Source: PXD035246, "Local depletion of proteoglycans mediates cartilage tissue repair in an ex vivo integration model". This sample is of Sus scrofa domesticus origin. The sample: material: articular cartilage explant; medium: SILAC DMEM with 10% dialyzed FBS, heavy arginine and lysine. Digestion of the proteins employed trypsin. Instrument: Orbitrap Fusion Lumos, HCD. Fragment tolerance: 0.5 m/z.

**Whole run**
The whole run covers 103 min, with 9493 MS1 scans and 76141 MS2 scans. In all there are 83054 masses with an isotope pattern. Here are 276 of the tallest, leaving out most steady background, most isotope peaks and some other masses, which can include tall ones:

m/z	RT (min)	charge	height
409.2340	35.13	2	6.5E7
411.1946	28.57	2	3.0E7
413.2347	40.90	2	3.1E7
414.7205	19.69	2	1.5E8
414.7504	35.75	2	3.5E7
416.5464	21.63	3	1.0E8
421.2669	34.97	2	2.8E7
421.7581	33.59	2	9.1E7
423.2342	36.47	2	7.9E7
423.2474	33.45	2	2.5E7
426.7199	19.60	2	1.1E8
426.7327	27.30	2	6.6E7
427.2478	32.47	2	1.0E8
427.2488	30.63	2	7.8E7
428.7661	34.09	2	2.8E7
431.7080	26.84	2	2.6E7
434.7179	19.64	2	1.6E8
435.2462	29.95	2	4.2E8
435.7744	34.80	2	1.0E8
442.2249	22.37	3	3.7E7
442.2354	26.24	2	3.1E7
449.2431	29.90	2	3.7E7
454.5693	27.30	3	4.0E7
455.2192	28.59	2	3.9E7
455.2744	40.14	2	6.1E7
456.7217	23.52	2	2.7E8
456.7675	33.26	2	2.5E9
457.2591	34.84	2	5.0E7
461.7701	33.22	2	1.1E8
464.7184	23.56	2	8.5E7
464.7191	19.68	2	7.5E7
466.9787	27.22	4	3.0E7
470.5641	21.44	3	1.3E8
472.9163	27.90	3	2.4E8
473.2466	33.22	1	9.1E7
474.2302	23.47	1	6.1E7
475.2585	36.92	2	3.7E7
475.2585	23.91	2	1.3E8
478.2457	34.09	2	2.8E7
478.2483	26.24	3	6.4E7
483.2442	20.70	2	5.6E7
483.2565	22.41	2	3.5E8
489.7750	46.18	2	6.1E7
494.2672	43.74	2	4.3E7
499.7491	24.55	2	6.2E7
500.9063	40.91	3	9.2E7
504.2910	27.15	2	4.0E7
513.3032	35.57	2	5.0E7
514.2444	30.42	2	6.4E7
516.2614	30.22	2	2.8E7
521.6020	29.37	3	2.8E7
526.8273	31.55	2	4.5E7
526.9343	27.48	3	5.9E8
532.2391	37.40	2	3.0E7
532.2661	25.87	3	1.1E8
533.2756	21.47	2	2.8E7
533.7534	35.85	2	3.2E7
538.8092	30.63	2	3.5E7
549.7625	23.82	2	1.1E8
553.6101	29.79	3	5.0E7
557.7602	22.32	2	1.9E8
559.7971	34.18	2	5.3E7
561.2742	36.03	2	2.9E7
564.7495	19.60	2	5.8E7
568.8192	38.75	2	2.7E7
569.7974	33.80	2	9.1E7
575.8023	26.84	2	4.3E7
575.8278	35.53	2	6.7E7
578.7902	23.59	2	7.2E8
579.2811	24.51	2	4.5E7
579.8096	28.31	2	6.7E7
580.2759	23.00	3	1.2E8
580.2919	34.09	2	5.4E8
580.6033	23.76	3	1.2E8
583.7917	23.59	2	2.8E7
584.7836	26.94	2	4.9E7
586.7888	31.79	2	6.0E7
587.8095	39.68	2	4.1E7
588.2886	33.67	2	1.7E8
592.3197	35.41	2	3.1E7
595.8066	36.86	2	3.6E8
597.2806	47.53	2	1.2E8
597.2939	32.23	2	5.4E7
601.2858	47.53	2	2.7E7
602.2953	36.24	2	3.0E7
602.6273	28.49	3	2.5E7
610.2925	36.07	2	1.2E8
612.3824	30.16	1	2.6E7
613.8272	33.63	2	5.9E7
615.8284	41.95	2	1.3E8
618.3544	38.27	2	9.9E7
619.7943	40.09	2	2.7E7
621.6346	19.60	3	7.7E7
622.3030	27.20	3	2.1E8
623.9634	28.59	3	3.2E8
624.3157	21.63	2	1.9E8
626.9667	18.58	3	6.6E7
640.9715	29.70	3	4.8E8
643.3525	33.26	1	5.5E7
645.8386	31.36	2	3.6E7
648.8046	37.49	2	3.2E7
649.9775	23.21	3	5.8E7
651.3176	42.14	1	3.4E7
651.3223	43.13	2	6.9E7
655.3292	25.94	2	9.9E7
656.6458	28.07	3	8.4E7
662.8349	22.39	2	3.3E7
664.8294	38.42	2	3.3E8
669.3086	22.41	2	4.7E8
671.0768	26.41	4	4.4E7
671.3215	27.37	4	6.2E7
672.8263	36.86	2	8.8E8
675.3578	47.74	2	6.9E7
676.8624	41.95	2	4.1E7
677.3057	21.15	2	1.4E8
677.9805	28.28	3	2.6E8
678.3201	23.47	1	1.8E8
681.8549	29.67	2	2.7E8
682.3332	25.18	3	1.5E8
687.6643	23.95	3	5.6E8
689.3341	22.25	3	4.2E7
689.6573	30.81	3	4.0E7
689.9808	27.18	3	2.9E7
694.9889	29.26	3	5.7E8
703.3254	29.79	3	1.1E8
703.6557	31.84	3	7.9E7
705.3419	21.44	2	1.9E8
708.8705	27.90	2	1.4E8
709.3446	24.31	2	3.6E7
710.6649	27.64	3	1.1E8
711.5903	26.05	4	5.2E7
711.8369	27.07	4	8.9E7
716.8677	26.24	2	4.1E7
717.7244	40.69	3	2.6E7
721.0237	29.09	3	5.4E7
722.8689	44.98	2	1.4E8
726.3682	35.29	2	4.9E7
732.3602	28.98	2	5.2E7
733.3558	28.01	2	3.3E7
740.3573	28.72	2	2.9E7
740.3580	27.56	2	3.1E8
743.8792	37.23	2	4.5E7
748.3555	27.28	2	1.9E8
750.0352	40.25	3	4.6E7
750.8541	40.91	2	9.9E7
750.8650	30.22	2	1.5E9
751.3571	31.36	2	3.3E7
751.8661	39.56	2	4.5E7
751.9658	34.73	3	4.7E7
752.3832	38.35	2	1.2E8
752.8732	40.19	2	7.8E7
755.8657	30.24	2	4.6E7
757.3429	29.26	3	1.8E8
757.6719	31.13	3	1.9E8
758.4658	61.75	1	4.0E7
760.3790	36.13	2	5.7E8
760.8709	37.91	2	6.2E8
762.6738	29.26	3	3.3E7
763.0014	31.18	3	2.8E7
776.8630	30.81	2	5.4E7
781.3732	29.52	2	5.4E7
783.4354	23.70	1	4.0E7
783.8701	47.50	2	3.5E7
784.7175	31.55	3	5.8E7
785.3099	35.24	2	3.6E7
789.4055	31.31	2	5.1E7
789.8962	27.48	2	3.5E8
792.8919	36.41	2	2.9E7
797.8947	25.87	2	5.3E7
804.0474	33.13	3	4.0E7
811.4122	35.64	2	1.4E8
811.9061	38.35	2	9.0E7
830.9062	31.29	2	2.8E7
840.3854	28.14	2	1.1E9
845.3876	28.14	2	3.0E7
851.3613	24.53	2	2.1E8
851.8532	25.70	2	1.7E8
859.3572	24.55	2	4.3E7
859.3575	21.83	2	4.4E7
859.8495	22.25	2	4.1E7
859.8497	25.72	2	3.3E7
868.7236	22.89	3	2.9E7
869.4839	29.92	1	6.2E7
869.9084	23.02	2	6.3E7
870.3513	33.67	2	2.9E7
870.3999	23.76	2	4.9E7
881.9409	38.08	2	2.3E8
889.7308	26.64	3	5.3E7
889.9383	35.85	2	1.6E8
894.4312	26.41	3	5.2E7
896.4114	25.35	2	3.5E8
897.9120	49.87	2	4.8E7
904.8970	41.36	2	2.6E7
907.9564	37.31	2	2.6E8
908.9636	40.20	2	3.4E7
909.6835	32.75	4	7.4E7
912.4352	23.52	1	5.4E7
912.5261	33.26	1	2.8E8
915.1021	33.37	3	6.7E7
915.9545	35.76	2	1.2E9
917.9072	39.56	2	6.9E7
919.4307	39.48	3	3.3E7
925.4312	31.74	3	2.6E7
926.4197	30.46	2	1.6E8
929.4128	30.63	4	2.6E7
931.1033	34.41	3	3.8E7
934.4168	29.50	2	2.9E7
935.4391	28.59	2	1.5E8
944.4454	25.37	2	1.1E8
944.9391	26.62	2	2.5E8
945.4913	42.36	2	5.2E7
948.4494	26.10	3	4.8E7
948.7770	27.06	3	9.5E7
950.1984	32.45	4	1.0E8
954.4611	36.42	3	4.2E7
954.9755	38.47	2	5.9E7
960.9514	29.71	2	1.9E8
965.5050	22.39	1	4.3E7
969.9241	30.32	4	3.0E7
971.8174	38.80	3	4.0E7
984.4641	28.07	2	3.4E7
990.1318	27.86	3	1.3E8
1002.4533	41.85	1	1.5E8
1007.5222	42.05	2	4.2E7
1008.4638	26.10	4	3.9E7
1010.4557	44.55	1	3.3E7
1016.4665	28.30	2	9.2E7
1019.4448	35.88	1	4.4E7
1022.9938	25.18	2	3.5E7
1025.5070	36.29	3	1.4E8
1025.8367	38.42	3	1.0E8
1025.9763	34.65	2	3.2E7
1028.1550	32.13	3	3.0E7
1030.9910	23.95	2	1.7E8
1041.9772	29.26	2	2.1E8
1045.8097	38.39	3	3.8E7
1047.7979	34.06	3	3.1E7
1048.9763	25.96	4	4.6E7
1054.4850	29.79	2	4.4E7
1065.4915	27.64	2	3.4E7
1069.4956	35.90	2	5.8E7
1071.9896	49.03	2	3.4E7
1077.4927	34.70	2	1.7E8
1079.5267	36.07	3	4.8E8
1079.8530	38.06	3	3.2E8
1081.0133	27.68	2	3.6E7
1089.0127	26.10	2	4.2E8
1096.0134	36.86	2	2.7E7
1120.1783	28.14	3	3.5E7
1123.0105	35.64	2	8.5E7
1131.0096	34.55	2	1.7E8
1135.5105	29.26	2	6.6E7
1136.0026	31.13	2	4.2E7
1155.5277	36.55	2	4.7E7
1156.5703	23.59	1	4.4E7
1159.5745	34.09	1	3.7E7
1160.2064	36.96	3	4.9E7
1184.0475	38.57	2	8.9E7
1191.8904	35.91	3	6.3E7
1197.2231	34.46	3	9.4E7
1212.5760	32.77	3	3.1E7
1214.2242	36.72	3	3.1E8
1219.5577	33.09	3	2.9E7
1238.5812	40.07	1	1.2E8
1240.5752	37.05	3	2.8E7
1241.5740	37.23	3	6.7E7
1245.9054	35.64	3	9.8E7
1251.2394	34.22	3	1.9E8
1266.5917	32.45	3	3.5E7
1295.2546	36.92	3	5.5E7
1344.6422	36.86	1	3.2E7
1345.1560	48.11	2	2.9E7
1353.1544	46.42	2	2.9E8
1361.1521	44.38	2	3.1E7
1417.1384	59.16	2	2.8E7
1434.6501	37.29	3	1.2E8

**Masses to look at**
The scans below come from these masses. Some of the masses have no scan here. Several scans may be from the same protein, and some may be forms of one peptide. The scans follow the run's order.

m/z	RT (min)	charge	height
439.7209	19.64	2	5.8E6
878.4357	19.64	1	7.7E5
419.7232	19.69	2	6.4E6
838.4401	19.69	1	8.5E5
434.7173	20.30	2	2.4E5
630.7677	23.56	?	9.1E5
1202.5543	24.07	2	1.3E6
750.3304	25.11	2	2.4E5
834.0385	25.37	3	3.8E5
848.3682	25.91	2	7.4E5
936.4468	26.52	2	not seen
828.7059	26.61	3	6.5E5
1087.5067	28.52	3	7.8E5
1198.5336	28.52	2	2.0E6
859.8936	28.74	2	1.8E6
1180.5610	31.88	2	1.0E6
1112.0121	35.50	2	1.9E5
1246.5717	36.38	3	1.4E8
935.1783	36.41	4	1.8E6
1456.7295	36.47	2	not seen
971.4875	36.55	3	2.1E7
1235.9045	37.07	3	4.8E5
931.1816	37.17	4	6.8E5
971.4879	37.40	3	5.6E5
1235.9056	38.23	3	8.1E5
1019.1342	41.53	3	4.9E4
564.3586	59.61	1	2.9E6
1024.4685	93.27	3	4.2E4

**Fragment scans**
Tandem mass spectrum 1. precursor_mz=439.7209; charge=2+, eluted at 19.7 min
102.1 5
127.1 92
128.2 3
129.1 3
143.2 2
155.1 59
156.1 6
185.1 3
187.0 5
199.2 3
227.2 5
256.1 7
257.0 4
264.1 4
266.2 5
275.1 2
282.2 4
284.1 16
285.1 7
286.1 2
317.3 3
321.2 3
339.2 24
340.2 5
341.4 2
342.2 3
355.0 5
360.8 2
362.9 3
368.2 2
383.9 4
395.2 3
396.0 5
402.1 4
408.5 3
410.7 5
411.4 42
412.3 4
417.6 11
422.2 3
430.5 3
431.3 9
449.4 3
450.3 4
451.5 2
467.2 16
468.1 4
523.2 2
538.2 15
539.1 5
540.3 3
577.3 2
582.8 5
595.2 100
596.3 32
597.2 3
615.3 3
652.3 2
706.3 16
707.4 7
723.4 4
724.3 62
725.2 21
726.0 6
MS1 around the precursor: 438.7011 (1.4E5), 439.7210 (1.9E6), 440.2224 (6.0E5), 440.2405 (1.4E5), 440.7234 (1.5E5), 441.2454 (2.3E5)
Fragment matches:
185.1 → y1+ +R[Label:13C(6)15N(4)]
282.2 → y2+ +P
339.2 → y3+ +G
467.2 → y4+ +Q
538.2 → y5+ +A
595.2 → y6+ +G
724.3 → y7+ +E
411.4 → y8++ +P
155.1 → b2+ +GP
284.1 → b3+ +E
597.2 → b7+
264.1 → y2-H2O+
321.2 → y3-H2O+
706.3 → y7-H2O+
523.2 → b6-NH3+
127.1 → a2+
256.1 → a3+
468.1 → y4+ M+1
539.1 → y5+ M+1
596.3 → y6+ M+1
707.4 → y7-H2O+ M+1
725.2 → y7+ M+1
Call: GPEGAQGPR[Label:13C(6)15N(4)], high

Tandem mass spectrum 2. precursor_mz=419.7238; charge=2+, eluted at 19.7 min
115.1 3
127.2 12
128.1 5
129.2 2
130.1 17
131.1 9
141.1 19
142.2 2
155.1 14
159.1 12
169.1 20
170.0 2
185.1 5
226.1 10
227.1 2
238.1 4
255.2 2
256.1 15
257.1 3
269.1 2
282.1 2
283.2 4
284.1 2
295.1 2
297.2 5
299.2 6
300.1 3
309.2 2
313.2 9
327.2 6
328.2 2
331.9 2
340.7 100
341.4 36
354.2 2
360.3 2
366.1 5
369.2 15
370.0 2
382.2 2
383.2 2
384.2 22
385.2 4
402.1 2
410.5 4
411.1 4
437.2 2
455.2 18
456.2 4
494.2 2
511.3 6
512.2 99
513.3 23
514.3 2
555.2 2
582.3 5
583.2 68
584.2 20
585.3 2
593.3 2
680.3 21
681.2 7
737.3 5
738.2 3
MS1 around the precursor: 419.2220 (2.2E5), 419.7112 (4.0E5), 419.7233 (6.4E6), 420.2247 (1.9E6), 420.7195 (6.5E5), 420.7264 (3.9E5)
Fragment matches:
185.1 → y1+ +R[Label:13C(6)15N(4)]
313.2 → y3+ +GA
512.2 → y6+ +GAA
583.2 → y7+ +A
680.3 → y8+ +P
340.7 → y8++
737.3 → y9+ +G
369.2 → y9++
159.1 → b2+ +TG
327.2 → b4+ +PA
494.2 → y6-H2O+
141.1 → b2-H2O+
309.2 → b4-H2O+
299.2 → a4+
256.1 → b3+ or y2+
384.2 → y4+ or b5+
455.2 → y5+ or b6+
513.3 → y6+ M+1
584.2 → y7+ M+1
681.2 → y8+ M+1
738.2 → y9+ M+1
Call: TGPAGAAGAR[Label:13C(6)15N(4)], high

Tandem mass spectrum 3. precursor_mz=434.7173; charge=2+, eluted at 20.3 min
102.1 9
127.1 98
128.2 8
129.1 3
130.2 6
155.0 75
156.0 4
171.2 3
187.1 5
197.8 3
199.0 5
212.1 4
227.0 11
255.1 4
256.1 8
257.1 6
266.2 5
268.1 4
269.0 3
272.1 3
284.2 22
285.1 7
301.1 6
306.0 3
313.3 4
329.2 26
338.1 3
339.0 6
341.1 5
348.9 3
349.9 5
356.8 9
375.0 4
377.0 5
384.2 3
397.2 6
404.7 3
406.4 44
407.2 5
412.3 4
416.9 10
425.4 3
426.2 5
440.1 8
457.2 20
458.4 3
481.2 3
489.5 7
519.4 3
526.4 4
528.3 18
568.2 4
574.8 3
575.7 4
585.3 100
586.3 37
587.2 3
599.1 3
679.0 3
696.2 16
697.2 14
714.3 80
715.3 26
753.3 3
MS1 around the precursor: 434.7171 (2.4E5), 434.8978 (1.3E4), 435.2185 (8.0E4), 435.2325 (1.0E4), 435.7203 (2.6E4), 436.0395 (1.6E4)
Against scan 1, the neutral mass is about 10.01 Da lighter. Recurring here: that scan's b2+ and b3+. Moved by the same mass: that scan's y2+ to 272.1, y3+ to 329.2, y4+ to 457.2, y5+ to 528.3, y6+ to 585.3.
Fragment matches:
272.1 → y2+ +PR
329.2 → y3+ +G
457.2 → y4+ +Q
528.3 → y5+ +A
585.3 → y6+ +G
714.3 → y7+ +E
406.4 → y8++ +P
155.0 → b2+ +GP
284.2 → b3+ +E
341.1 → b4+ +G
412.3 → b5+ +A
255.1 → y2-NH3+
568.2 → y6-NH3+
266.2 → b3-H2O+
127.1 → a2+
256.1 → a3+
384.2 → a5+
458.4 → y4+ M+1
586.3 → y6+ M+1
715.3 → y7+ M+1
Call: GPEGAQGPR, high

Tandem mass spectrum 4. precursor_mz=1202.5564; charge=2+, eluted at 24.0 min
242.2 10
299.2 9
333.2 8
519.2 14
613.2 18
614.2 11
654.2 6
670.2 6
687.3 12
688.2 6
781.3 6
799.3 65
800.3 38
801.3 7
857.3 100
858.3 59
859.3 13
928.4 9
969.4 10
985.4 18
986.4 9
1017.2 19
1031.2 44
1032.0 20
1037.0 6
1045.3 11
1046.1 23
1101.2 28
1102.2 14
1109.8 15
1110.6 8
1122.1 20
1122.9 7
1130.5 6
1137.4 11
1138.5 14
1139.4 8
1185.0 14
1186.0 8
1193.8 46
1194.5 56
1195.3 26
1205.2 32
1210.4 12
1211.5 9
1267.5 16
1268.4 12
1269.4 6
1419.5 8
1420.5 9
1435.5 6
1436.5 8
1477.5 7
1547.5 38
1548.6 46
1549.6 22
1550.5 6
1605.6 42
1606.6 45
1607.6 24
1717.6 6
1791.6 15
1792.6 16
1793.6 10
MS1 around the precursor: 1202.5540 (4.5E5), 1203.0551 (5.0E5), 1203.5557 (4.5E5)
Fragment matches:
333.2 → y3+ +EGK
519.2 → y5+ +GE
687.3 → y7+ +PA
857.3 → y9+ +P[Oxidation]G
928.4 → y10+ +A
985.4 → y11+ +G
1210.4 → y13+ +PQ
1267.5 → y14+ +G
1435.5 → y16+ +PA
1605.6 → y18+ +P[Oxidation]G
1791.6 → y20+ +GE
1017.2 → y22++ +P[Oxidation]K
1045.3 → y23++ +G
1109.8 → y24++ +Q
613.2 → b6+
799.3 → b8+ +GE
969.4 → b10+ +P[Oxidation]G
1137.4 → b12+ +PA
1194.5 → b13+ +G
1419.5 → b15+ +PQ
1547.5 → b17+ +GA
781.3 → b8-H2O+
1193.8 → parent-H2O++
688.2 → y7+ M+1
800.3 → b8+ M+1
858.3 → y9+ M+1
986.4 → y11+ M+1
1211.5 → y13+ M+1
1268.4 → y14+ M+1
1420.5 → b15+ M+1
1606.6 → y18+ M+1
1792.6 → y20+ M+1
Call: GEQGP[Oxidation]KGEP[Oxidation]GPAGPQGAP[Oxidation]GPAGEEGK, medium

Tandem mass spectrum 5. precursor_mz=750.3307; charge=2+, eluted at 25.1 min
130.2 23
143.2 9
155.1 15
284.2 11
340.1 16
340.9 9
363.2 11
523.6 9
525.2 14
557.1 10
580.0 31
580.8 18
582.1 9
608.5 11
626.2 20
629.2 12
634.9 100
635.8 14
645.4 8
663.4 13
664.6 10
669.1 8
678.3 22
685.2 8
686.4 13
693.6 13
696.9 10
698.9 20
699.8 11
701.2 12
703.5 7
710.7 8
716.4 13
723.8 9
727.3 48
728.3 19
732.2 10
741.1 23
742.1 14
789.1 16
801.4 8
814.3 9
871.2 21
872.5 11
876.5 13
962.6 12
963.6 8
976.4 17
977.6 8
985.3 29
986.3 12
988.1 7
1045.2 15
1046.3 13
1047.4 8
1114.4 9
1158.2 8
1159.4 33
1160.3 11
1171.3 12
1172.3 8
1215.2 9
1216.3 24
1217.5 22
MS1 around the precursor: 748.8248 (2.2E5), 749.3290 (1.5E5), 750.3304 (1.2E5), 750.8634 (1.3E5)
Fragment matches:
557.1 → y5+
727.3 → y7+ +P[Oxidation]G
814.3 → y8+ +S
871.2 → y9+ +G
985.3 → y10+ +N
1114.4 → y11+ +E
634.9 → y13++ +PG
678.3 → y14++ +S
629.2 → b7+
686.4 → b8+ +G
669.1 → b8-NH3+
1171.3 → y12+ or b13+
741.1 → parent-H2O++
728.3 → y7+ M+1
986.3 → y10+ M+1
Call: SGSPGENGSP[Oxidation]GPMGPR, fairly high

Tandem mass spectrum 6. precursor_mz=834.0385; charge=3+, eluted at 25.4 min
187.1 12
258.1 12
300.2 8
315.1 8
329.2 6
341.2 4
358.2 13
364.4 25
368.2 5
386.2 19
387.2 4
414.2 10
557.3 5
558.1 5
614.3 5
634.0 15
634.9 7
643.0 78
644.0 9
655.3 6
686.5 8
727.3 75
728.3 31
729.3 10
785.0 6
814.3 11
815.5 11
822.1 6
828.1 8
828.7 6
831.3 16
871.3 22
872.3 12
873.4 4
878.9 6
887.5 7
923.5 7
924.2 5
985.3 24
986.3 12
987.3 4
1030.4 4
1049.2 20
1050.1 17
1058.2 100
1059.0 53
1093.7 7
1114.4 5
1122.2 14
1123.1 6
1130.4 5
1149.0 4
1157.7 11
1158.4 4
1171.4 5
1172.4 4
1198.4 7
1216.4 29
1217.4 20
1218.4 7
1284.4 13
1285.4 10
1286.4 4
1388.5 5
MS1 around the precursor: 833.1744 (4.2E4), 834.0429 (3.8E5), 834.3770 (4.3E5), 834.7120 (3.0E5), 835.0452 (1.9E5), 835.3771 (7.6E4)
Fragment matches: none made
Call: unassigned

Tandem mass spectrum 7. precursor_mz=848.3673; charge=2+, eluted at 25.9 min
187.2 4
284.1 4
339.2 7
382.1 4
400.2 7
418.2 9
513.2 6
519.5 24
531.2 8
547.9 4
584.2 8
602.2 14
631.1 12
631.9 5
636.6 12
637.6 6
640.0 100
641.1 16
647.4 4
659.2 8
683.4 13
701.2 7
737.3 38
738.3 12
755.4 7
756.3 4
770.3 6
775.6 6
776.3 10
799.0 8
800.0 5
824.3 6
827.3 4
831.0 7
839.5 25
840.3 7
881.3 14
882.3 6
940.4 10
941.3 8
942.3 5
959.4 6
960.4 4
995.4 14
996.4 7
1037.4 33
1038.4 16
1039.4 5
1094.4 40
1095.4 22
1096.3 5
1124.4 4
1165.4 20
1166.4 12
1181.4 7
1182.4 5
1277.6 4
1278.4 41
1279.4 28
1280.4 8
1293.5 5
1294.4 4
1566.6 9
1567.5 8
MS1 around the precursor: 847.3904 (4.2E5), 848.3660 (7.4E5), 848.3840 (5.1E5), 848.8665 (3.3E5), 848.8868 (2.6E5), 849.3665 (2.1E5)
Fragment matches:
339.2 → y3+ +GPR[Label:13C(6)15N(4)]
737.3 → y7+
824.3 → y8+ +S
881.3 → y9+ +G
995.4 → y10+ +N
1124.4 → y11+ +E
1181.4 → y12+ +G
1278.4 → y13+ +P
640.0 → y13++
683.4 → y14++ +S
755.4 → y16++ +SG
187.2 → b2+ +GE
418.2 → b5+ +SGS
701.2 → b8+ +PGE
959.4 → b11+ +NGS
400.2 → b5-H2O+
839.5 → parent-H2O++
738.3 → y7+ M+1
882.3 → y9+ M+1
960.4 → b11+ M+1
996.4 → y10+ M+1
1182.4 → y12+ M+1
1279.4 → y13+ M+1
Call: GESGSPGENGSP[Oxidation]GPMGPR[Label:13C(6)15N(4)], high

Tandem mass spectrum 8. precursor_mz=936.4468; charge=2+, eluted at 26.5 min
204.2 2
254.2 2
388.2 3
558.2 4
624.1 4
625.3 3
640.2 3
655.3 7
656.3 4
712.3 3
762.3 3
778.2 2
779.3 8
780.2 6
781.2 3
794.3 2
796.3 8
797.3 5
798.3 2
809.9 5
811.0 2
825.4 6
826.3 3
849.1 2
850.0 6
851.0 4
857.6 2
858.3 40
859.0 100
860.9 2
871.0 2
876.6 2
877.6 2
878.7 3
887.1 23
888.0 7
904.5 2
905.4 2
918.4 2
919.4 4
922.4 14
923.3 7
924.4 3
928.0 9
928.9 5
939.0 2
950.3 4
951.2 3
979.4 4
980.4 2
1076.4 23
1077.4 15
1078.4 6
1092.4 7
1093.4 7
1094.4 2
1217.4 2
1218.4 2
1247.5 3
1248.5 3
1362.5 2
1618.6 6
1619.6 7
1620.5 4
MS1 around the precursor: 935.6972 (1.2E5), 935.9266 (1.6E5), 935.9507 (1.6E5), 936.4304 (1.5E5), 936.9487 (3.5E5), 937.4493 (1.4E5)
Fragment matches:
388.2 → y4+
558.2 → y6+ +P[Oxidation]G
655.3 → y7+ +P
712.3 → y8+ +G
825.4 → y9+ +P[Oxidation]
922.4 → y10+ +P
979.4 → y11+ +G
1076.4 → y12+ +P
1247.5 → y14+ +GN
624.1 → y14++
1618.6 → y18+
809.9 → y18++
858.3 → y19++ +P
887.1 → y20++ +G
254.2 → b3+ +VGP
796.3 → b9+
950.3 → b11+ +PG
1217.4 → b14+ +PP[Oxidation]G
904.5 → y10-H2O+
778.2 → b9-H2O+
779.3 → b9-NH3+
656.3 → y7+ M+1
826.3 → y9+ M+1
923.3 → y10+ M+1
951.2 → b11+ M+1
980.4 → y11+ M+1
1077.4 → y12+ M+1
1218.4 → b14+ M+1
1619.6 → y18+ M+1
Call: VGPP[Oxidation]GSNGNPGPP[Oxidation]GPP[Oxidation]GPSGK, medium

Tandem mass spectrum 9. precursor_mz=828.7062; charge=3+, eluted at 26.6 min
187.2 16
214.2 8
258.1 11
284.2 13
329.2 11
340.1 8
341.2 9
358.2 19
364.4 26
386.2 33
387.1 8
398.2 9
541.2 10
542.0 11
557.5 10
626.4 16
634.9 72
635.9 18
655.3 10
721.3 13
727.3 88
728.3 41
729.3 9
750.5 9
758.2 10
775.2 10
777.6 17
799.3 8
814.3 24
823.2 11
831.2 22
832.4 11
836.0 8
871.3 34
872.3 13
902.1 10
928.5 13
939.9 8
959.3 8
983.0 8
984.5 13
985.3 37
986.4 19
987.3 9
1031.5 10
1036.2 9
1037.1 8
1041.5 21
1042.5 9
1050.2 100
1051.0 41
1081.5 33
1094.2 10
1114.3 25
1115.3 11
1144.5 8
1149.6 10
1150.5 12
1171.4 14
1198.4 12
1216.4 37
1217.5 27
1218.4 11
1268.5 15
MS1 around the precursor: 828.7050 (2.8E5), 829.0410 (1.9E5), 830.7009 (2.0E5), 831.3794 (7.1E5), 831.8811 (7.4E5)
Against scan 5, the neutral mass is about 984.45 Da heavier. The peaks in common include that scan's y7+, y8+, y9+ and y10+.
Fragment matches:
329.2 → y3+ +GPR
727.3 → y7+
814.3 → y8+ +S
871.3 → y9+ +G
985.3 → y10+ +N
1171.4 → y12+ +GE
758.2 → y16++
1050.2 → y22++
1149.6 → y25++ +AGA
187.2 → b2+ +GE
258.1 → b3+ +A
386.2 → b5+ +GA
655.3 → b8+ +P[Oxidation]GV
750.5 → b17++
836.0 → b19++ +NG
1114.3 → y24++ or y11+
387.1 → b5+ M+1
728.3 → y7+ M+1
872.3 → y9+ M+1
986.4 → y10+ M+1
Call: GEAGAP[Oxidation]GVKGESGSP[Oxidation]GENGSP[Oxidation]GPMGPR, medium

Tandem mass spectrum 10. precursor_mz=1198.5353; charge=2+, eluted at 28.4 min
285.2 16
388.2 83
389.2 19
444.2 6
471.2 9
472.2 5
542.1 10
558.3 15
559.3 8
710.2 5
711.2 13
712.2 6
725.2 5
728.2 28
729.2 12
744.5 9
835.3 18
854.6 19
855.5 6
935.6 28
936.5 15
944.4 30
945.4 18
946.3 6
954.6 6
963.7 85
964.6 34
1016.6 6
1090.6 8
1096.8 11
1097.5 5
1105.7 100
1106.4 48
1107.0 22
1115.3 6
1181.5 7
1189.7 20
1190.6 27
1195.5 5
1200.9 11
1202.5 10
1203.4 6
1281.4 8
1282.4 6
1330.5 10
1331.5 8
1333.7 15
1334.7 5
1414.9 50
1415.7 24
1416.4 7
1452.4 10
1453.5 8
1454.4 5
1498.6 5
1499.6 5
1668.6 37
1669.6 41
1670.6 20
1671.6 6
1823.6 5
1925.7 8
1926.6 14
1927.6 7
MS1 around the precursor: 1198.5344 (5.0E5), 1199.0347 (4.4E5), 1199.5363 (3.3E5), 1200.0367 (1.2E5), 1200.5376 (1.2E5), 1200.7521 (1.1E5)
Fragment matches:
388.2 → y4+
558.3 → y6+ +GI
944.4 → y10+
1115.3 → y12+ +GN
1202.5 → y13+ +S
1330.5 → y15+ +GA
1498.6 → y17+ +PA
1668.6 → y19+ +P[Oxidation]G
835.3 → y19++
963.7 → y22++ +P[Oxidation]GS
1105.7 → y25++ +P[Oxidation]GN
471.2 → b5+
728.2 → b8+ +P[Oxidation]GS
1281.4 → b15+
1452.4 → b17+ +GN
1097.5 → y12-H2O+
710.2 → b8-H2O+
711.2 → b8-NH3+
1106.4 → b13-NH3+
1189.7 → parent-H2O++
389.2 → y4+ M+1
712.2 → b8-NH3+ M+1
729.2 → b8+ M+1
945.4 → y10+ M+1
1203.4 → y13+ M+1
1282.4 → b15+ M+1
1331.5 → y15+ M+1
1453.5 → b17+ M+1
1499.6 → y17+ M+1
1669.6 → y19+ M+1
Call: GEP[Oxidation]GNP[Oxidation]GSP[Oxidation]GPAGASGNP[Oxidation]GTDGIP[Oxidation]GAK, very low

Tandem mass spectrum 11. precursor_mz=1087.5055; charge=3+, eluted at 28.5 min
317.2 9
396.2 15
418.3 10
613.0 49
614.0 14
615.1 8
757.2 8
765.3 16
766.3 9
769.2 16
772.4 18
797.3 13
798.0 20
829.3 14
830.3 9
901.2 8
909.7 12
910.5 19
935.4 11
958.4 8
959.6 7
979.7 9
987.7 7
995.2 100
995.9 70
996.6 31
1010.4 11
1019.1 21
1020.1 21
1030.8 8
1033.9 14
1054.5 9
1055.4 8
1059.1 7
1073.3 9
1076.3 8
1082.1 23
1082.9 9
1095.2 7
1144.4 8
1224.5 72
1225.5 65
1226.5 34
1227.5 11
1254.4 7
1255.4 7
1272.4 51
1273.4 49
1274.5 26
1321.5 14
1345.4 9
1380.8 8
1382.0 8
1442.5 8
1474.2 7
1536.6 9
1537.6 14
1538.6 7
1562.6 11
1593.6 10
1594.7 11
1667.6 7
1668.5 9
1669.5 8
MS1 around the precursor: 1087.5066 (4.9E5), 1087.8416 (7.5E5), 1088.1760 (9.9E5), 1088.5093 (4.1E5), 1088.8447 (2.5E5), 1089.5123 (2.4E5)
Fragment matches: none made
Call: no confident match

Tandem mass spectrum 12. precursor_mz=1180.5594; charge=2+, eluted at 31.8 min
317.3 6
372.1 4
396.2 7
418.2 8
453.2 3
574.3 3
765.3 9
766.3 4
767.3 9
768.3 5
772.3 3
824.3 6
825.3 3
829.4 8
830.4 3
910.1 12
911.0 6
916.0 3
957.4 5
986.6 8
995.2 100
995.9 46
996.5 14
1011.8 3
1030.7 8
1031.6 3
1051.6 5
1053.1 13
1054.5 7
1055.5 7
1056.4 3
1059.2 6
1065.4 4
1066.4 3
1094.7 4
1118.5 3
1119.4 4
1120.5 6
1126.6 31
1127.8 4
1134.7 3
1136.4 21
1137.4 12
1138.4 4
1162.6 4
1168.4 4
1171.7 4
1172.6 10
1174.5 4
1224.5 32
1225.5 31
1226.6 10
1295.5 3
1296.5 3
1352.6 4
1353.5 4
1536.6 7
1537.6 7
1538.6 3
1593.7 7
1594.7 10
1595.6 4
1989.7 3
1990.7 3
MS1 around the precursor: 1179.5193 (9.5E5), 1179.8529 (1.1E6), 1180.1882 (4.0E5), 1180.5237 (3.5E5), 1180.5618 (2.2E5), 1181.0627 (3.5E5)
Fragment matches:
317.3 → y3+ +GP[Oxidation]K
418.2 → y4+ +T
574.3 → y6+ +GV
772.3 → y8+ +PT
829.4 → y9+ +G
957.4 → y10+ +Q
1054.5 → y11+ +P
1224.5 → y13+ +P[Oxidation]G
1295.5 → y14+ +A
1352.6 → y15+ +G
1536.6 → y17+ +PS
1593.7 → y18+ +G
910.1 → y20++ +PQ
995.2 → y22++ +P[Oxidation]G
1059.2 → y24++ +GA
372.1 → b5+
767.3 → b9+
824.3 → b10+ +G
1065.4 → b13+ +PSG
1136.4 → b14+ +A
1118.5 → b14-H2O+
1119.4 → b14-NH3+
1171.7 → parent-H2O++
768.3 → b9+ M+1
825.3 → b10+ M+1
830.4 → y9+ M+1
1066.4 → b13+ M+1
1137.4 → b14+ M+1
1225.5 → y13+ M+1
1353.5 → y15+ M+1
1537.6 → y17+ M+1
Call: GDAGAP[Oxidation]GPQGPSGAP[Oxidation]GPQGPTGVTGP[Oxidation]K, medium

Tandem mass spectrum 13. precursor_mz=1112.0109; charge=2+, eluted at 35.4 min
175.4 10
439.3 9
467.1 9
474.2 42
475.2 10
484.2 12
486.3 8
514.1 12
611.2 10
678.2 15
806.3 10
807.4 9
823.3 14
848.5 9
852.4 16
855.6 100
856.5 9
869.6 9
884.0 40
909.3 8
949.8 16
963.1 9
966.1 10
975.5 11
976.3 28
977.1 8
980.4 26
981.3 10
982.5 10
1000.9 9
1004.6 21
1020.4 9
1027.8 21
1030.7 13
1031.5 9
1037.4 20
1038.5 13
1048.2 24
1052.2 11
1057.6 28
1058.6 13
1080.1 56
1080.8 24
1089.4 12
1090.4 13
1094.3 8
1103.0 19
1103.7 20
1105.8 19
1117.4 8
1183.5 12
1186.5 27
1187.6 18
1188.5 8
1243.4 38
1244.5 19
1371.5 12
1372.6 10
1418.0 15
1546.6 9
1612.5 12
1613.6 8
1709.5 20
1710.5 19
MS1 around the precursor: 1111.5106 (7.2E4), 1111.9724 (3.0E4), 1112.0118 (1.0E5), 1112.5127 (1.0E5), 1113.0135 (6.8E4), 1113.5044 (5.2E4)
Fragment matches:
474.2 → y4+
678.2 → y6+ +GM[Oxidation]
806.3 → y7+ +Q
976.3 → y9+ +GL
1089.4 → y10+ +P[Oxidation]
1186.5 → y11+ +P
1243.4 → y12+ +G
1371.5 → y13+ +Q
1612.5 → y16+ +P[Oxidation]GA
1709.5 → y17+ +P
855.6 → y17++
884.0 → y18++ +G
1004.6 → y21++ +GP[Oxidation]A
1048.2 → y22++ +S
514.1 → b7+
611.2 → b8+ +P
852.4 → b11+ +P[Oxidation]GA
980.4 → b12+ +Q
1037.4 → b13+ +G
439.3 → b6-H2O+
1020.4 → b13-NH3+
1117.4 → b14-NH3+
486.3 → a7+
1103.0 → parent-H2O++
475.2 → y4+ M+1
981.3 → b12+ M+1
1038.5 → b13+ M+1
1187.6 → y11+ M+1
1244.5 → y12+ M+1
1372.6 → y13+ M+1
1613.6 → y16+ M+1
1710.5 → y17+ M+1
Call: GASGP[Oxidation]AGPP[Oxidation]GAQGPP[Oxidation]GLQGM[Oxidation]P[Oxidation]GER, medium

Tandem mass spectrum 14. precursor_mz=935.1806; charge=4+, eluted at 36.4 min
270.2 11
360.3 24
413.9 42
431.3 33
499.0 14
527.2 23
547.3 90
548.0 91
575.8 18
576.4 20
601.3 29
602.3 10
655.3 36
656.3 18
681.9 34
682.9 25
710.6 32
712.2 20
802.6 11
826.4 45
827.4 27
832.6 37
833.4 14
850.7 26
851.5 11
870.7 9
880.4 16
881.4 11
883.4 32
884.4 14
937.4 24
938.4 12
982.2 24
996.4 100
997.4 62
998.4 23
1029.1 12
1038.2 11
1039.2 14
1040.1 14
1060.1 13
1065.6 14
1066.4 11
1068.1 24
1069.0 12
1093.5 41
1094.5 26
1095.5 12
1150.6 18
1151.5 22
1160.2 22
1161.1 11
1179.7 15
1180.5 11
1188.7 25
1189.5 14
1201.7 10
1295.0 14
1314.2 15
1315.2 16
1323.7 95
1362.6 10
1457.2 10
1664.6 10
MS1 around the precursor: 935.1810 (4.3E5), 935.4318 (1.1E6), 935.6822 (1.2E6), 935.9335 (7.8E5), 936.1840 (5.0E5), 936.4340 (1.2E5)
Fragment matches:
360.3 → y3+ +GQR
431.3 → y4+ +A
601.3 → y6+ +GL
826.4 → y8+ +PQ
883.4 → y9+ +G
996.4 → y10+ +P[Oxidation]
499.0 → y10++
1093.5 → y11+ +P
547.3 → y11++
1150.6 → y12+ +G
575.8 → y12++
1362.6 → y14+ +PD
681.9 → y14++
710.6 → y15++ +G
802.6 → y17++ +PS
1038.2 → y22++
527.2 → b6+
655.3 → b7+ +Q
712.2 → b8+ +G
880.4 → b10+ +PA
937.4 → b11+ +G
832.6 → b18++
982.2 → b21++ +P[Oxidation]GE
1068.1 → b23++ +DG
1160.2 → b25++ +PS
1188.7 → b26++ +G
1295.0 → b28++ +PD
1179.7 → b26-H2O++
1314.2 → b29-H2O++
413.9 → y8++ or b5+
602.3 → y6+ M+1
656.3 → b7+ M+1
827.4 → y8+ M+1
881.4 → b10+ M+1
884.4 → y9+ M+1
938.4 → b11+ M+1
997.4 → y10+ M+1
1094.5 → y11+ M+1
Call: AGDP[Oxidation]GLQGPAGP[Oxidation]P[Oxidation]GEKGEP[Oxidation]GEDGPSGPDGPP[Oxidation]GPQGLAGQR, medium; AGDP[Oxidation]GLQGP[Oxidation]AGPP[Oxidation]GEKGEP[Oxidation]GEDGPSGPDGPP[Oxidation]GPQGLAGQR, very low
The site of the modification is ambiguous.

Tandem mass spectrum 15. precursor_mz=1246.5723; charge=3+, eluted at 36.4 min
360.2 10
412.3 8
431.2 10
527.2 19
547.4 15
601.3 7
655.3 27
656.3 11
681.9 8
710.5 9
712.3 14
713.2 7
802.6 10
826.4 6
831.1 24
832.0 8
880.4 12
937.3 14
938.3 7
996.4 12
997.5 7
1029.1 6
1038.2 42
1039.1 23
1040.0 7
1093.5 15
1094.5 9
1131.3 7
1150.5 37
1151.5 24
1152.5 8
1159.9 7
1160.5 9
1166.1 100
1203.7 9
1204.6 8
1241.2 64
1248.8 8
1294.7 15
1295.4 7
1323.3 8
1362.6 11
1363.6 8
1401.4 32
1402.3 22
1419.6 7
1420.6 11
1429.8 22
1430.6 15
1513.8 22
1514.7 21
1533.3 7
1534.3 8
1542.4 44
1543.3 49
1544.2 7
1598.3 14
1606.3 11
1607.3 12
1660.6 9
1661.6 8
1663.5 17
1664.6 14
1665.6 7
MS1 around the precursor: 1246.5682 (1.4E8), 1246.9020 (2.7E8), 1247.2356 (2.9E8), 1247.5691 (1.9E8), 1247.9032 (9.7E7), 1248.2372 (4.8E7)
Fragment matches:
360.2 → y3+ +GQR
431.2 → y4+ +A
601.3 → y6+ +GL
826.4 → y8+ +PQ
996.4 → y10+ +P[Oxidation]G
1093.5 → y11+ +P
547.4 → y11++
1150.5 → y12+ +G
1362.6 → y14+ +PD
681.9 → y14++
710.5 → y15++ +G
1660.6 → y18+ +GPS
831.1 → y18++
1038.2 → y22++
1131.3 → y24++ +GE
1401.4 → y29++
1429.8 → y30++ +G
1513.8 → y32++ +PA
1542.4 → y33++ +G
1606.3 → y34++ +Q
527.2 → b6+
655.3 → b7+ +Q
712.3 → b8+ +G
880.4 → b10+ +PA
937.3 → b11+ +G
1663.5 → b18+
1160.5 → b25++
1294.7 → b28++ +GPD
1323.3 → b29++ +G
1420.6 → y30-H2O++
1533.3 → y33-H2O++
656.3 → b7+ M+1
713.2 → b8+ M+1
938.3 → b11+ M+1
997.5 → y10+ M+1
1094.5 → y11+ M+1
1151.5 → y12+ M+1
1363.6 → y14+ M+1
1661.6 → y18+ M+1
1664.6 → b18+ M+1
Call: AGDP[Oxidation]GLQGPAGP[Oxidation]P[Oxidation]GEKGEP[Oxidation]GEDGPSGPDGPP[Oxidation]GPQGLAGQR, very low

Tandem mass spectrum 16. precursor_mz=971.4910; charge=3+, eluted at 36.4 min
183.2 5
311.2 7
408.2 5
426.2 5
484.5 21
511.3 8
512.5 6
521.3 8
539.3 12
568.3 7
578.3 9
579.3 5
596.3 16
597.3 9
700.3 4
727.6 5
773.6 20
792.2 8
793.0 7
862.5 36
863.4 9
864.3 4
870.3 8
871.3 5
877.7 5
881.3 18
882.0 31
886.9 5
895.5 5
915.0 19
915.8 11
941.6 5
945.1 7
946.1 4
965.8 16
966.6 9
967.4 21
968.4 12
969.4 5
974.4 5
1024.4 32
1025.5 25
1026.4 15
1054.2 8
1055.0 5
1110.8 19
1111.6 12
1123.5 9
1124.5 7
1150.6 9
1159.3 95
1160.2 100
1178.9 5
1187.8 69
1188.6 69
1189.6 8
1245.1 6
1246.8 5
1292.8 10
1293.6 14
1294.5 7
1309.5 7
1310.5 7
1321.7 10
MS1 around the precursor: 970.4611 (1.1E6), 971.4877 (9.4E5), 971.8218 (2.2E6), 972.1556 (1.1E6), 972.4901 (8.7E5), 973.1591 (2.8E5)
Fragment matches:
700.3 → y8+
870.3 → y10+ +P[Oxidation]G
967.4 → y11+ +P
484.5 → y11++
1024.4 → y12+ +G
1123.5 → y13+ +V
1309.5 → y15+ +GE
1054.2 → y24++
1110.8 → y25++ +P[Oxidation]
1159.3 → y26++ +P
1187.8 → y27++ +G
792.2 → y27+++
1292.8 → y29++ +PI
862.5 → y29+++
881.3 → y30+++ +G
915.0 → y31+++ +T
426.2 → b5+
539.3 → b6+ +I
596.3 → b7+ +G
895.5 → b20++
945.1 → b21++ +V
408.2 → b5-H2O+
521.3 → b6-H2O+
578.3 → b7-H2O+
511.3 → a6+
568.3 → a7+
871.3 → y10+ M+1
968.4 → y11+ M+1
1124.5 → y13+ M+1
1310.5 → y15+ M+1
Call: GLTGPIGPP[Oxidation]GP[Oxidation]AGANGEKGEVGPP[Oxidation]GPAGTAGAR, very low

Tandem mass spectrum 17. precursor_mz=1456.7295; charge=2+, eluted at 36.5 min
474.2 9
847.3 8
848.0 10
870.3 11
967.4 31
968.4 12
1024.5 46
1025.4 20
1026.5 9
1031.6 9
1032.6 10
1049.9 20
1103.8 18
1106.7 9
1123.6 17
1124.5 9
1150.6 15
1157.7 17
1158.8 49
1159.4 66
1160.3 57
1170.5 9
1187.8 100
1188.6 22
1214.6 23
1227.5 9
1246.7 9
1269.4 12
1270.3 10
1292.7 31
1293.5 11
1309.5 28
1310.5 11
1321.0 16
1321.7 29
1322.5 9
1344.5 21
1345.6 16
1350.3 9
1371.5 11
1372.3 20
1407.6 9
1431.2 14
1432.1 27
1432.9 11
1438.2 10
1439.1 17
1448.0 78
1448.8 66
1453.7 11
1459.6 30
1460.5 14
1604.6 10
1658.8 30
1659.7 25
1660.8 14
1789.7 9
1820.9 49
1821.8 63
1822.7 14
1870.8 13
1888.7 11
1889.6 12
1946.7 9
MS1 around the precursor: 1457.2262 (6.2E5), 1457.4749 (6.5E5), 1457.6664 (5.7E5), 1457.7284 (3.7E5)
Fragment matches: none made
Call: unidentified

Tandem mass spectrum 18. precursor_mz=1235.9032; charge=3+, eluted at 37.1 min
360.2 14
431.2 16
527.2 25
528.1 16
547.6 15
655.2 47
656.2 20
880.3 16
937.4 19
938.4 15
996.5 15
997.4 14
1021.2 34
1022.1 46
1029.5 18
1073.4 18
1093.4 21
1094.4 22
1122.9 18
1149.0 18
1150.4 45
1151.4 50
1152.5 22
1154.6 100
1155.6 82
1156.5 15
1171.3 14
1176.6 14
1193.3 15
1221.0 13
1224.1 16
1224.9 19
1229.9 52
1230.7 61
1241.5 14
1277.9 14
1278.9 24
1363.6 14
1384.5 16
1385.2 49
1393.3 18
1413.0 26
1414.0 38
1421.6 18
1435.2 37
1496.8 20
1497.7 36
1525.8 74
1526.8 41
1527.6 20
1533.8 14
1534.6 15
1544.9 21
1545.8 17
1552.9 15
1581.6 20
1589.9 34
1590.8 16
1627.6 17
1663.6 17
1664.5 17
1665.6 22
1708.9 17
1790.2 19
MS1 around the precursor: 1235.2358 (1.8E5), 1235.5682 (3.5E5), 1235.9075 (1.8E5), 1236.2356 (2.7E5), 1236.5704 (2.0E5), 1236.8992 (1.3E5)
Fragment matches:
360.2 → y3+ +GQR
431.2 → y4+ +A
996.5 → y10+
1093.4 → y11+ +P
1150.4 → y12+ +G
1094.4 → y23++
1122.9 → y24++ +G
1385.2 → y29++
1414.0 → y30++ +G
1497.7 → y32++ +PA
1525.8 → y33++ +G
1589.9 → y34++ +Q
1193.3 → y38+++
527.2 → b6+
655.2 → b7+ +Q
880.3 → b10+ +GPA
937.4 → b11+ +G
1221.0 → b27++
1278.9 → b28++ +D
1229.9 → parent-H2O+++
656.2 → b7+ M+1
Call: AGDP[Oxidation]GLQGPAGPP[Oxidation]GEKGEPGEDGPSGPDGPP[Oxidation]GPQGLAGQR, very low

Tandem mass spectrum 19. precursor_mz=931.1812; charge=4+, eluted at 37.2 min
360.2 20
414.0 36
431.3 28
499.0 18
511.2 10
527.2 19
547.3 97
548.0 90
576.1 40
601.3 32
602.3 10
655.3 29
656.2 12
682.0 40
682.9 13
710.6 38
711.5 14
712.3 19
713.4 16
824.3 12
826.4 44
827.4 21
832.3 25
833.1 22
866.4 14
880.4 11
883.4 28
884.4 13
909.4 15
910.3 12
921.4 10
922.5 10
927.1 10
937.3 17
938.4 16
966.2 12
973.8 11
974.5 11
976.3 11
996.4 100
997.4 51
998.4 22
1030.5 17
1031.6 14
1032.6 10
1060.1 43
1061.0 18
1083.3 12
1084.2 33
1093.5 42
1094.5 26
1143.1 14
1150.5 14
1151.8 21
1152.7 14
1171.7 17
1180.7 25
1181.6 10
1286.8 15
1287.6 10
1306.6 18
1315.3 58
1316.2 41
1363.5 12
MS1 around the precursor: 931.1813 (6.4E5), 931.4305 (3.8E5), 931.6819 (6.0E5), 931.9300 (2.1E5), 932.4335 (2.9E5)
Fragment matches:
360.2 → y3+ +GQR
431.3 → y4+ +A
601.3 → y6+ +GL
826.4 → y8+ +PQ
883.4 → y9+ +G
996.4 → y10+ +P[Oxidation]
1093.5 → y11+ +P
547.3 → y11++
1150.5 → y12+ +G
682.0 → y14++ +PD
710.6 → y15++ +G
414.0 → b5+
655.3 → b7+ +LQ
712.3 → b8+ +G
880.4 → b10+ +PA
937.3 → b11+ +G
824.3 → b18++
973.8 → b21++ +P[Oxidation]GE
1060.1 → b23++ +DG
1151.8 → b25++ +PS
1180.7 → b26++ +G
1286.8 → b28++ +PD
1315.3 → b29++ +G
1363.5 → b30++ +P
866.4 → y9-NH3+
1143.1 → b25-H2O++
1171.7 → b26-H2O++
527.2 → b6+ or y5-NH3+
909.4 → b20++ or a11+
602.3 → y6+ M+1
656.2 → b7+ M+1
827.4 → y8+ M+1
884.4 → y9+ M+1
997.4 → y10+ M+1
1094.5 → y11+ M+1
Call: AGDP[Oxidation]GLQGPAGPP[Oxidation]GEKGEP[Oxidation]GEDGPSGPDGPP[Oxidation]GPQGLAGQR, low; AGDP[Oxidation]GLQGPAGP[Oxidation]P[Oxidation]GEKGEPGEDGPSGPDGPP[Oxidation]GPQGLAGQR, very low
The site of the modification is ambiguous.

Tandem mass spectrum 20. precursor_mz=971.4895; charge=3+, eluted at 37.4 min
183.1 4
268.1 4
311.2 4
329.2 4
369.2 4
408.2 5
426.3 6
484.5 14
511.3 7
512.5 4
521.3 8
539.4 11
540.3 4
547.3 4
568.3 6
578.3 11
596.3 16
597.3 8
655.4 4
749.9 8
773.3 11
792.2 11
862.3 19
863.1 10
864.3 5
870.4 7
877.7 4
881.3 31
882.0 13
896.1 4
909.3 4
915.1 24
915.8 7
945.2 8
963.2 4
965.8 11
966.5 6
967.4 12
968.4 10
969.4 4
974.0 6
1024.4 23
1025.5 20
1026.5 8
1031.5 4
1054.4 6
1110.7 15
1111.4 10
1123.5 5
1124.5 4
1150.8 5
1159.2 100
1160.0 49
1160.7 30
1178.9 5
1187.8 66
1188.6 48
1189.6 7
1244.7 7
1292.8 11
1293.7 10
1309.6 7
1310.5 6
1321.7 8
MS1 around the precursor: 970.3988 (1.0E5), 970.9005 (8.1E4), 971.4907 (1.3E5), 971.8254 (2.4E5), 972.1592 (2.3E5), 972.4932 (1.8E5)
Fragment matches:
870.4 → y10+
967.4 → y11+ +P
484.5 → y11++
1024.4 → y12+ +G
1123.5 → y13+ +V
1309.6 → y15+ +GE
655.4 → y15++
1110.7 → y25++
1159.2 → y26++ +P
773.3 → y26+++
1187.8 → y27++ +G
792.2 → y27+++
1292.8 → y29++ +PI
862.3 → y29+++
881.3 → y30+++ +G
915.1 → y31+++ +T
329.2 → b4+
426.3 → b5+ +P
539.4 → b6+ +I
596.3 → b7+ +G
945.2 → b21++
311.2 → b4-H2O+
408.2 → b5-H2O+
521.3 → b6-H2O+
578.3 → b7-H2O+
965.8 → parent-H2O+++
540.3 → b6+ M+1
597.3 → b7+ M+1
1124.5 → y13+ M+1
1310.5 → y15+ M+1
Call: GLTGPIGPP[Oxidation]GP[Oxidation]AGANGEKGEVGPP[Oxidation]GPAGTAGAR, very low; GLTGPIGPP[Oxidation]GP[Oxidation]AGANGEKGEVGPPGP[Oxidation]AGTAGAR, very low
The site of the modification is ambiguous.

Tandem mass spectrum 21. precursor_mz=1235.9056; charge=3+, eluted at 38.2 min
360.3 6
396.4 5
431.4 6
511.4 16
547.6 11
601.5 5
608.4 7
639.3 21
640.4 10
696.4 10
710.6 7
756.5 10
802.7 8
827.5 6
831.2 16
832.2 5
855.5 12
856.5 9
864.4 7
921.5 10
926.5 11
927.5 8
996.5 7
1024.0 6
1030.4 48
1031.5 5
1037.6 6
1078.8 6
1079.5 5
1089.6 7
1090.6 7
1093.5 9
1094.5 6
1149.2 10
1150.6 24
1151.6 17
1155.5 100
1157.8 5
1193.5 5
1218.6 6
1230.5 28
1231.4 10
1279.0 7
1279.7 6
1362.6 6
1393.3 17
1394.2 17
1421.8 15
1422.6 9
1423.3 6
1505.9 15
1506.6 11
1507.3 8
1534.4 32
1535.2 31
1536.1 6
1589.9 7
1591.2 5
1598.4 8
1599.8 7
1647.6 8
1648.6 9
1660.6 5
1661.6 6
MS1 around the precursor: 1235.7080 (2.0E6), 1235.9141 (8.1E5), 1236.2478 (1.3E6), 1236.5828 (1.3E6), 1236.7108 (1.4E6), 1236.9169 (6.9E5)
Fragment matches:
360.3 → y3+ +GQR
431.4 → y4+ +A
601.5 → y6+ +GL
996.5 → y10+
1093.5 → y11+ +P
547.6 → y11++
1150.6 → y12+ +G
1362.6 → y14+ +PD
710.6 → y15++ +G
1506.6 → y16+ +S
802.7 → y17++ +P
1660.6 → y18+ +G
831.2 → y18++
1030.4 → y22++
1393.3 → y29++
1421.8 → y30++ +G
1505.9 → y32++ +PA
1534.4 → y33++ +G
1598.4 → y34++ +Q
511.4 → b6+
639.3 → b7+ +Q
696.4 → b8+ +G
864.4 → b10+ +PA
921.5 → b11+ +G
640.4 → b7+ M+1
1151.6 → y12+ M+1
1661.6 → y18+ M+1
Call: AGDPGLQGPAGP[Oxidation]P[Oxidation]GEKGEPGEDGPSGPDGPP[Oxidation]GPQGLAGQR, very low; AGDPGLQGPAGPP[Oxidation]GEKGEP[Oxidation]GEDGPSGPDGPP[Oxidation]GPQGLAGQR, very low
The site of the modification is ambiguous.

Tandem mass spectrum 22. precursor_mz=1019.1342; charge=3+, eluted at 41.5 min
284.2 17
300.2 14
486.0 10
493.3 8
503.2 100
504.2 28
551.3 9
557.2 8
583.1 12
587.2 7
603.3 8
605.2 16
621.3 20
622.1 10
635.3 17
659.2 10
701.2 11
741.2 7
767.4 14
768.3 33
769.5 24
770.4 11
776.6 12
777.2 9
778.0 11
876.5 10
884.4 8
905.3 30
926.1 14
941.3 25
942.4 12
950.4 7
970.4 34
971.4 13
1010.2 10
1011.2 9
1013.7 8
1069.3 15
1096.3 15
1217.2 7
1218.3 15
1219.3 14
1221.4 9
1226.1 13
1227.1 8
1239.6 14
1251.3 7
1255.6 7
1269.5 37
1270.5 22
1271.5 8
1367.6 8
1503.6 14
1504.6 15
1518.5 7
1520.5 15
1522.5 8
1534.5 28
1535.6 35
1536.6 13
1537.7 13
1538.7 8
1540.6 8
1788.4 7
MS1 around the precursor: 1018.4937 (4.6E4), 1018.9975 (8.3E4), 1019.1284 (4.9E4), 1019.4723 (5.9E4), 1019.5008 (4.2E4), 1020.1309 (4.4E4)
Fragment matches:
557.2 → y5+
701.2 → y7+ +SG
970.4 → y10+ +P[Oxidation]GV
486.0 → y10++
1269.5 → y13+ +P[Oxidation]GE
635.3 → y13++
776.6 → y16++ +PGE
1226.1 → y25++
605.2 → b8+
1503.6 → b17+
950.4 → b21++
1221.4 → b27++
1251.3 → y13-H2O+
1535.6 → y16-NH3+
1217.2 → y25-H2O++
587.2 → b8-H2O+
941.3 → b21-H2O++
768.3 → y16-NH3++ or y16-H2O++
971.4 → y10+ M+1
1270.5 → y13+ M+1
1504.6 → b17+ M+1
1536.6 → y16-NH3+ M+1
Call: GPPGPAGAP[Oxidation]GPQGFQGNPGEP[Oxidation]GEP[Oxidation]GVSGPMGPR, very low; GPP[Oxidation]GPAGAPGPQGFQGNPGEP[Oxidation]GEP[Oxidation]GVSGPMGPR, very low
The site of the modification is ambiguous.

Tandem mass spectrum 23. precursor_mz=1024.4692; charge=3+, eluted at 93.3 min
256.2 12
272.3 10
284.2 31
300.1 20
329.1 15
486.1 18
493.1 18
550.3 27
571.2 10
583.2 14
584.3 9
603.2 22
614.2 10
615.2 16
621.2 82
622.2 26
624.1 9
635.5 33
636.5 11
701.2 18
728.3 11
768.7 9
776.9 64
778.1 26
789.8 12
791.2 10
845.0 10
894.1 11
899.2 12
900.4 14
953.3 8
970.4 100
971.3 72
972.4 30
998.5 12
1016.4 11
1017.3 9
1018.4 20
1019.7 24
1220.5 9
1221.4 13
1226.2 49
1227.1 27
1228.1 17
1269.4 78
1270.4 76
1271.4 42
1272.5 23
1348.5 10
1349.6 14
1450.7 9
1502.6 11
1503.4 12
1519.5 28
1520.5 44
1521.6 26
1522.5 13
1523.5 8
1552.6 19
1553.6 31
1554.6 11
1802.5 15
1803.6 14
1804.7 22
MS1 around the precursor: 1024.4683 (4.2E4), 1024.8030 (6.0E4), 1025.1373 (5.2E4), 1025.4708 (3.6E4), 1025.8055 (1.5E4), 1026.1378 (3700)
Fragment matches:
329.1 → y3+ +GPR
614.2 → y6+ +GPM
701.2 → y7+ +S
970.4 → y10+ +P[Oxidation]GV
1269.4 → y13+ +P[Oxidation]GE
635.5 → y13++
728.3 → y15++ +GE
1552.6 → y16+ +P
776.9 → y16++
1226.2 → y25++
493.1 → b6+
621.2 → b8+ +GA
791.2 → b10+ +P[Oxidation]G
1016.4 → b12+ +PQ
1348.5 → b15+ +GFQ
1519.5 → b17+ +GN
953.3 → y10-NH3+
603.2 → b8-H2O+
1502.6 → b17-NH3+
550.3 → y11++ or b7+
1220.5 → b14+ or b27-H2O++
1018.4 → parent-H2O+++
622.2 → b8+ M+1
971.3 → y10+ M+1
1270.4 → y13+ M+1
1503.4 → b17-NH3+ M+1
Call: GP[Oxidation]PGPAGAP[Oxidation]GPQGFQGNPGEP[Oxidation]GEP[Oxidation]GVSGPMGPR, very low; GPP[Oxidation]GPAGAPGP[Oxidation]QGFQGNPGEP[Oxidation]GEP[Oxidation]GVSGPMGPR, very low
The site of the modification is ambiguous.

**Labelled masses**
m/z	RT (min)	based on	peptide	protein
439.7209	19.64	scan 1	GPEGAQGPR[Label:13C(6)15N(4)]	COL2A1
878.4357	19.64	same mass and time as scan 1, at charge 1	GPEGAQGPR[Label:13C(6)15N(4)]	COL2A1
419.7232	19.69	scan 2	TGPAGAAGAR[Label:13C(6)15N(4)]	COL2A1
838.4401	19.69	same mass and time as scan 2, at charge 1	TGPAGAAGAR[Label:13C(6)15N(4)]	COL2A1
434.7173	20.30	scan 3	GPEGAQGPR	COL2A1
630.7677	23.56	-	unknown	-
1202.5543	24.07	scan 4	GEQGP[Oxidation]KGEP[Oxidation]GPAGPQGAP[Oxidation]GPAGEEGK (uncertain)	COL2A1, if the peptide is right
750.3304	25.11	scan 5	SGSPGENGSP[Oxidation]GPMGPR	COL2A1
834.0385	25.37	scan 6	unknown	-
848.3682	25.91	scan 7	GESGSPGENGSP[Oxidation]GPMGPR[Label:13C(6)15N(4)]	COL2A1
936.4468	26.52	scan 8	VGPP[Oxidation]GSNGNPGPP[Oxidation]GPP[Oxidation]GPSGK (uncertain)	COL2A1, if the peptide is right
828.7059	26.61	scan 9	GEAGAP[Oxidation]GVKGESGSP[Oxidation]GENGSP[Oxidation]GPMGPR (uncertain)	COL2A1, if the peptide is right
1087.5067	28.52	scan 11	unknown	-
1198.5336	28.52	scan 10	GEP[Oxidation]GNP[Oxidation]GSP[Oxidation]GPAGASGNP[Oxidation]GTDGIP[Oxidation]GAK (only a guess)	COL2A1, if the peptide is right
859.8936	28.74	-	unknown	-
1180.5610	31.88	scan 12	GDAGAP[Oxidation]GPQGPSGAP[Oxidation]GPQGPTGVTGP[Oxidation]K (uncertain)	COL2A1, if the peptide is right
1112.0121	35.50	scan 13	GASGP[Oxidation]AGPP[Oxidation]GAQGPP[Oxidation]GLQGM[Oxidation]P[Oxidation]GER (uncertain)	COL2A1, if the peptide is right
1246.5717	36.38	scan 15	AGDP[Oxidation]GLQGPAGP[Oxidation]P[Oxidation]GEKGEP[Oxidation]GEDGPSGPDGPP[Oxidation]GPQGLAGQR (only a guess)	COL2A1, if the peptide is right
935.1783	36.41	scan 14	AGDP[Oxidation]GLQGPAGP[Oxidation]P[Oxidation]GEKGEP[Oxidation]GEDGPSGPDGPP[Oxidation]GPQGLAGQR (uncertain)	COL2A1, if the peptide is right
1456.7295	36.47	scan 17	unknown	-
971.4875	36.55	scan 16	GLTGPIGPP[Oxidation]GP[Oxidation]AGANGEKGEVGPP[Oxidation]GPAGTAGAR (only a guess)	COL2A1, if the peptide is right
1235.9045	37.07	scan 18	AGDP[Oxidation]GLQGPAGPP[Oxidation]GEKGEPGEDGPSGPDGPP[Oxidation]GPQGLAGQR (only a guess)	COL2A1, if the peptide is right
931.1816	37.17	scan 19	AGDP[Oxidation]GLQGPAGPP[Oxidation]GEKGEP[Oxidation]GEDGPSGPDGPP[Oxidation]GPQGLAGQR (uncertain)	COL2A1, if the peptide is right
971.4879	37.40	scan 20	GLTGPIGPP[Oxidation]GP[Oxidation]AGANGEKGEVGPP[Oxidation]GPAGTAGAR (only a guess)	COL2A1, if the peptide is right
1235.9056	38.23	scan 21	AGDPGLQGPAGP[Oxidation]P[Oxidation]GEKGEPGEDGPSGPDGPP[Oxidation]GPQGLAGQR (only a guess)	COL2A1, if the peptide is right
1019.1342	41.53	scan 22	GPPGPAGAP[Oxidation]GPQGFQGNPGEP[Oxidation]GEP[Oxidation]GVSGPMGPR (only a guess)	COL2A1, if the peptide is right
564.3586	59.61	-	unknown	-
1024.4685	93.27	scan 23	GP[Oxidation]PGPAGAP[Oxidation]GPQGFQGNPGEP[Oxidation]GEP[Oxidation]GVSGPMGPR (only a guess)	COL2A1, if the peptide is right

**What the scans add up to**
- Scans 1, 2, 3, 5 and 7: 4 peptides of Collagen type II alpha 1 chain (COL2A1, A0A8D0WGK8). These scans cover residues 309-326, 335-344 and 384-392 of its 1487 residues. Scans 4, 8, 9, 10, 12, 13, 14, 15, 16, 18, 19, 20, 21, 22 and 23 may belong here too.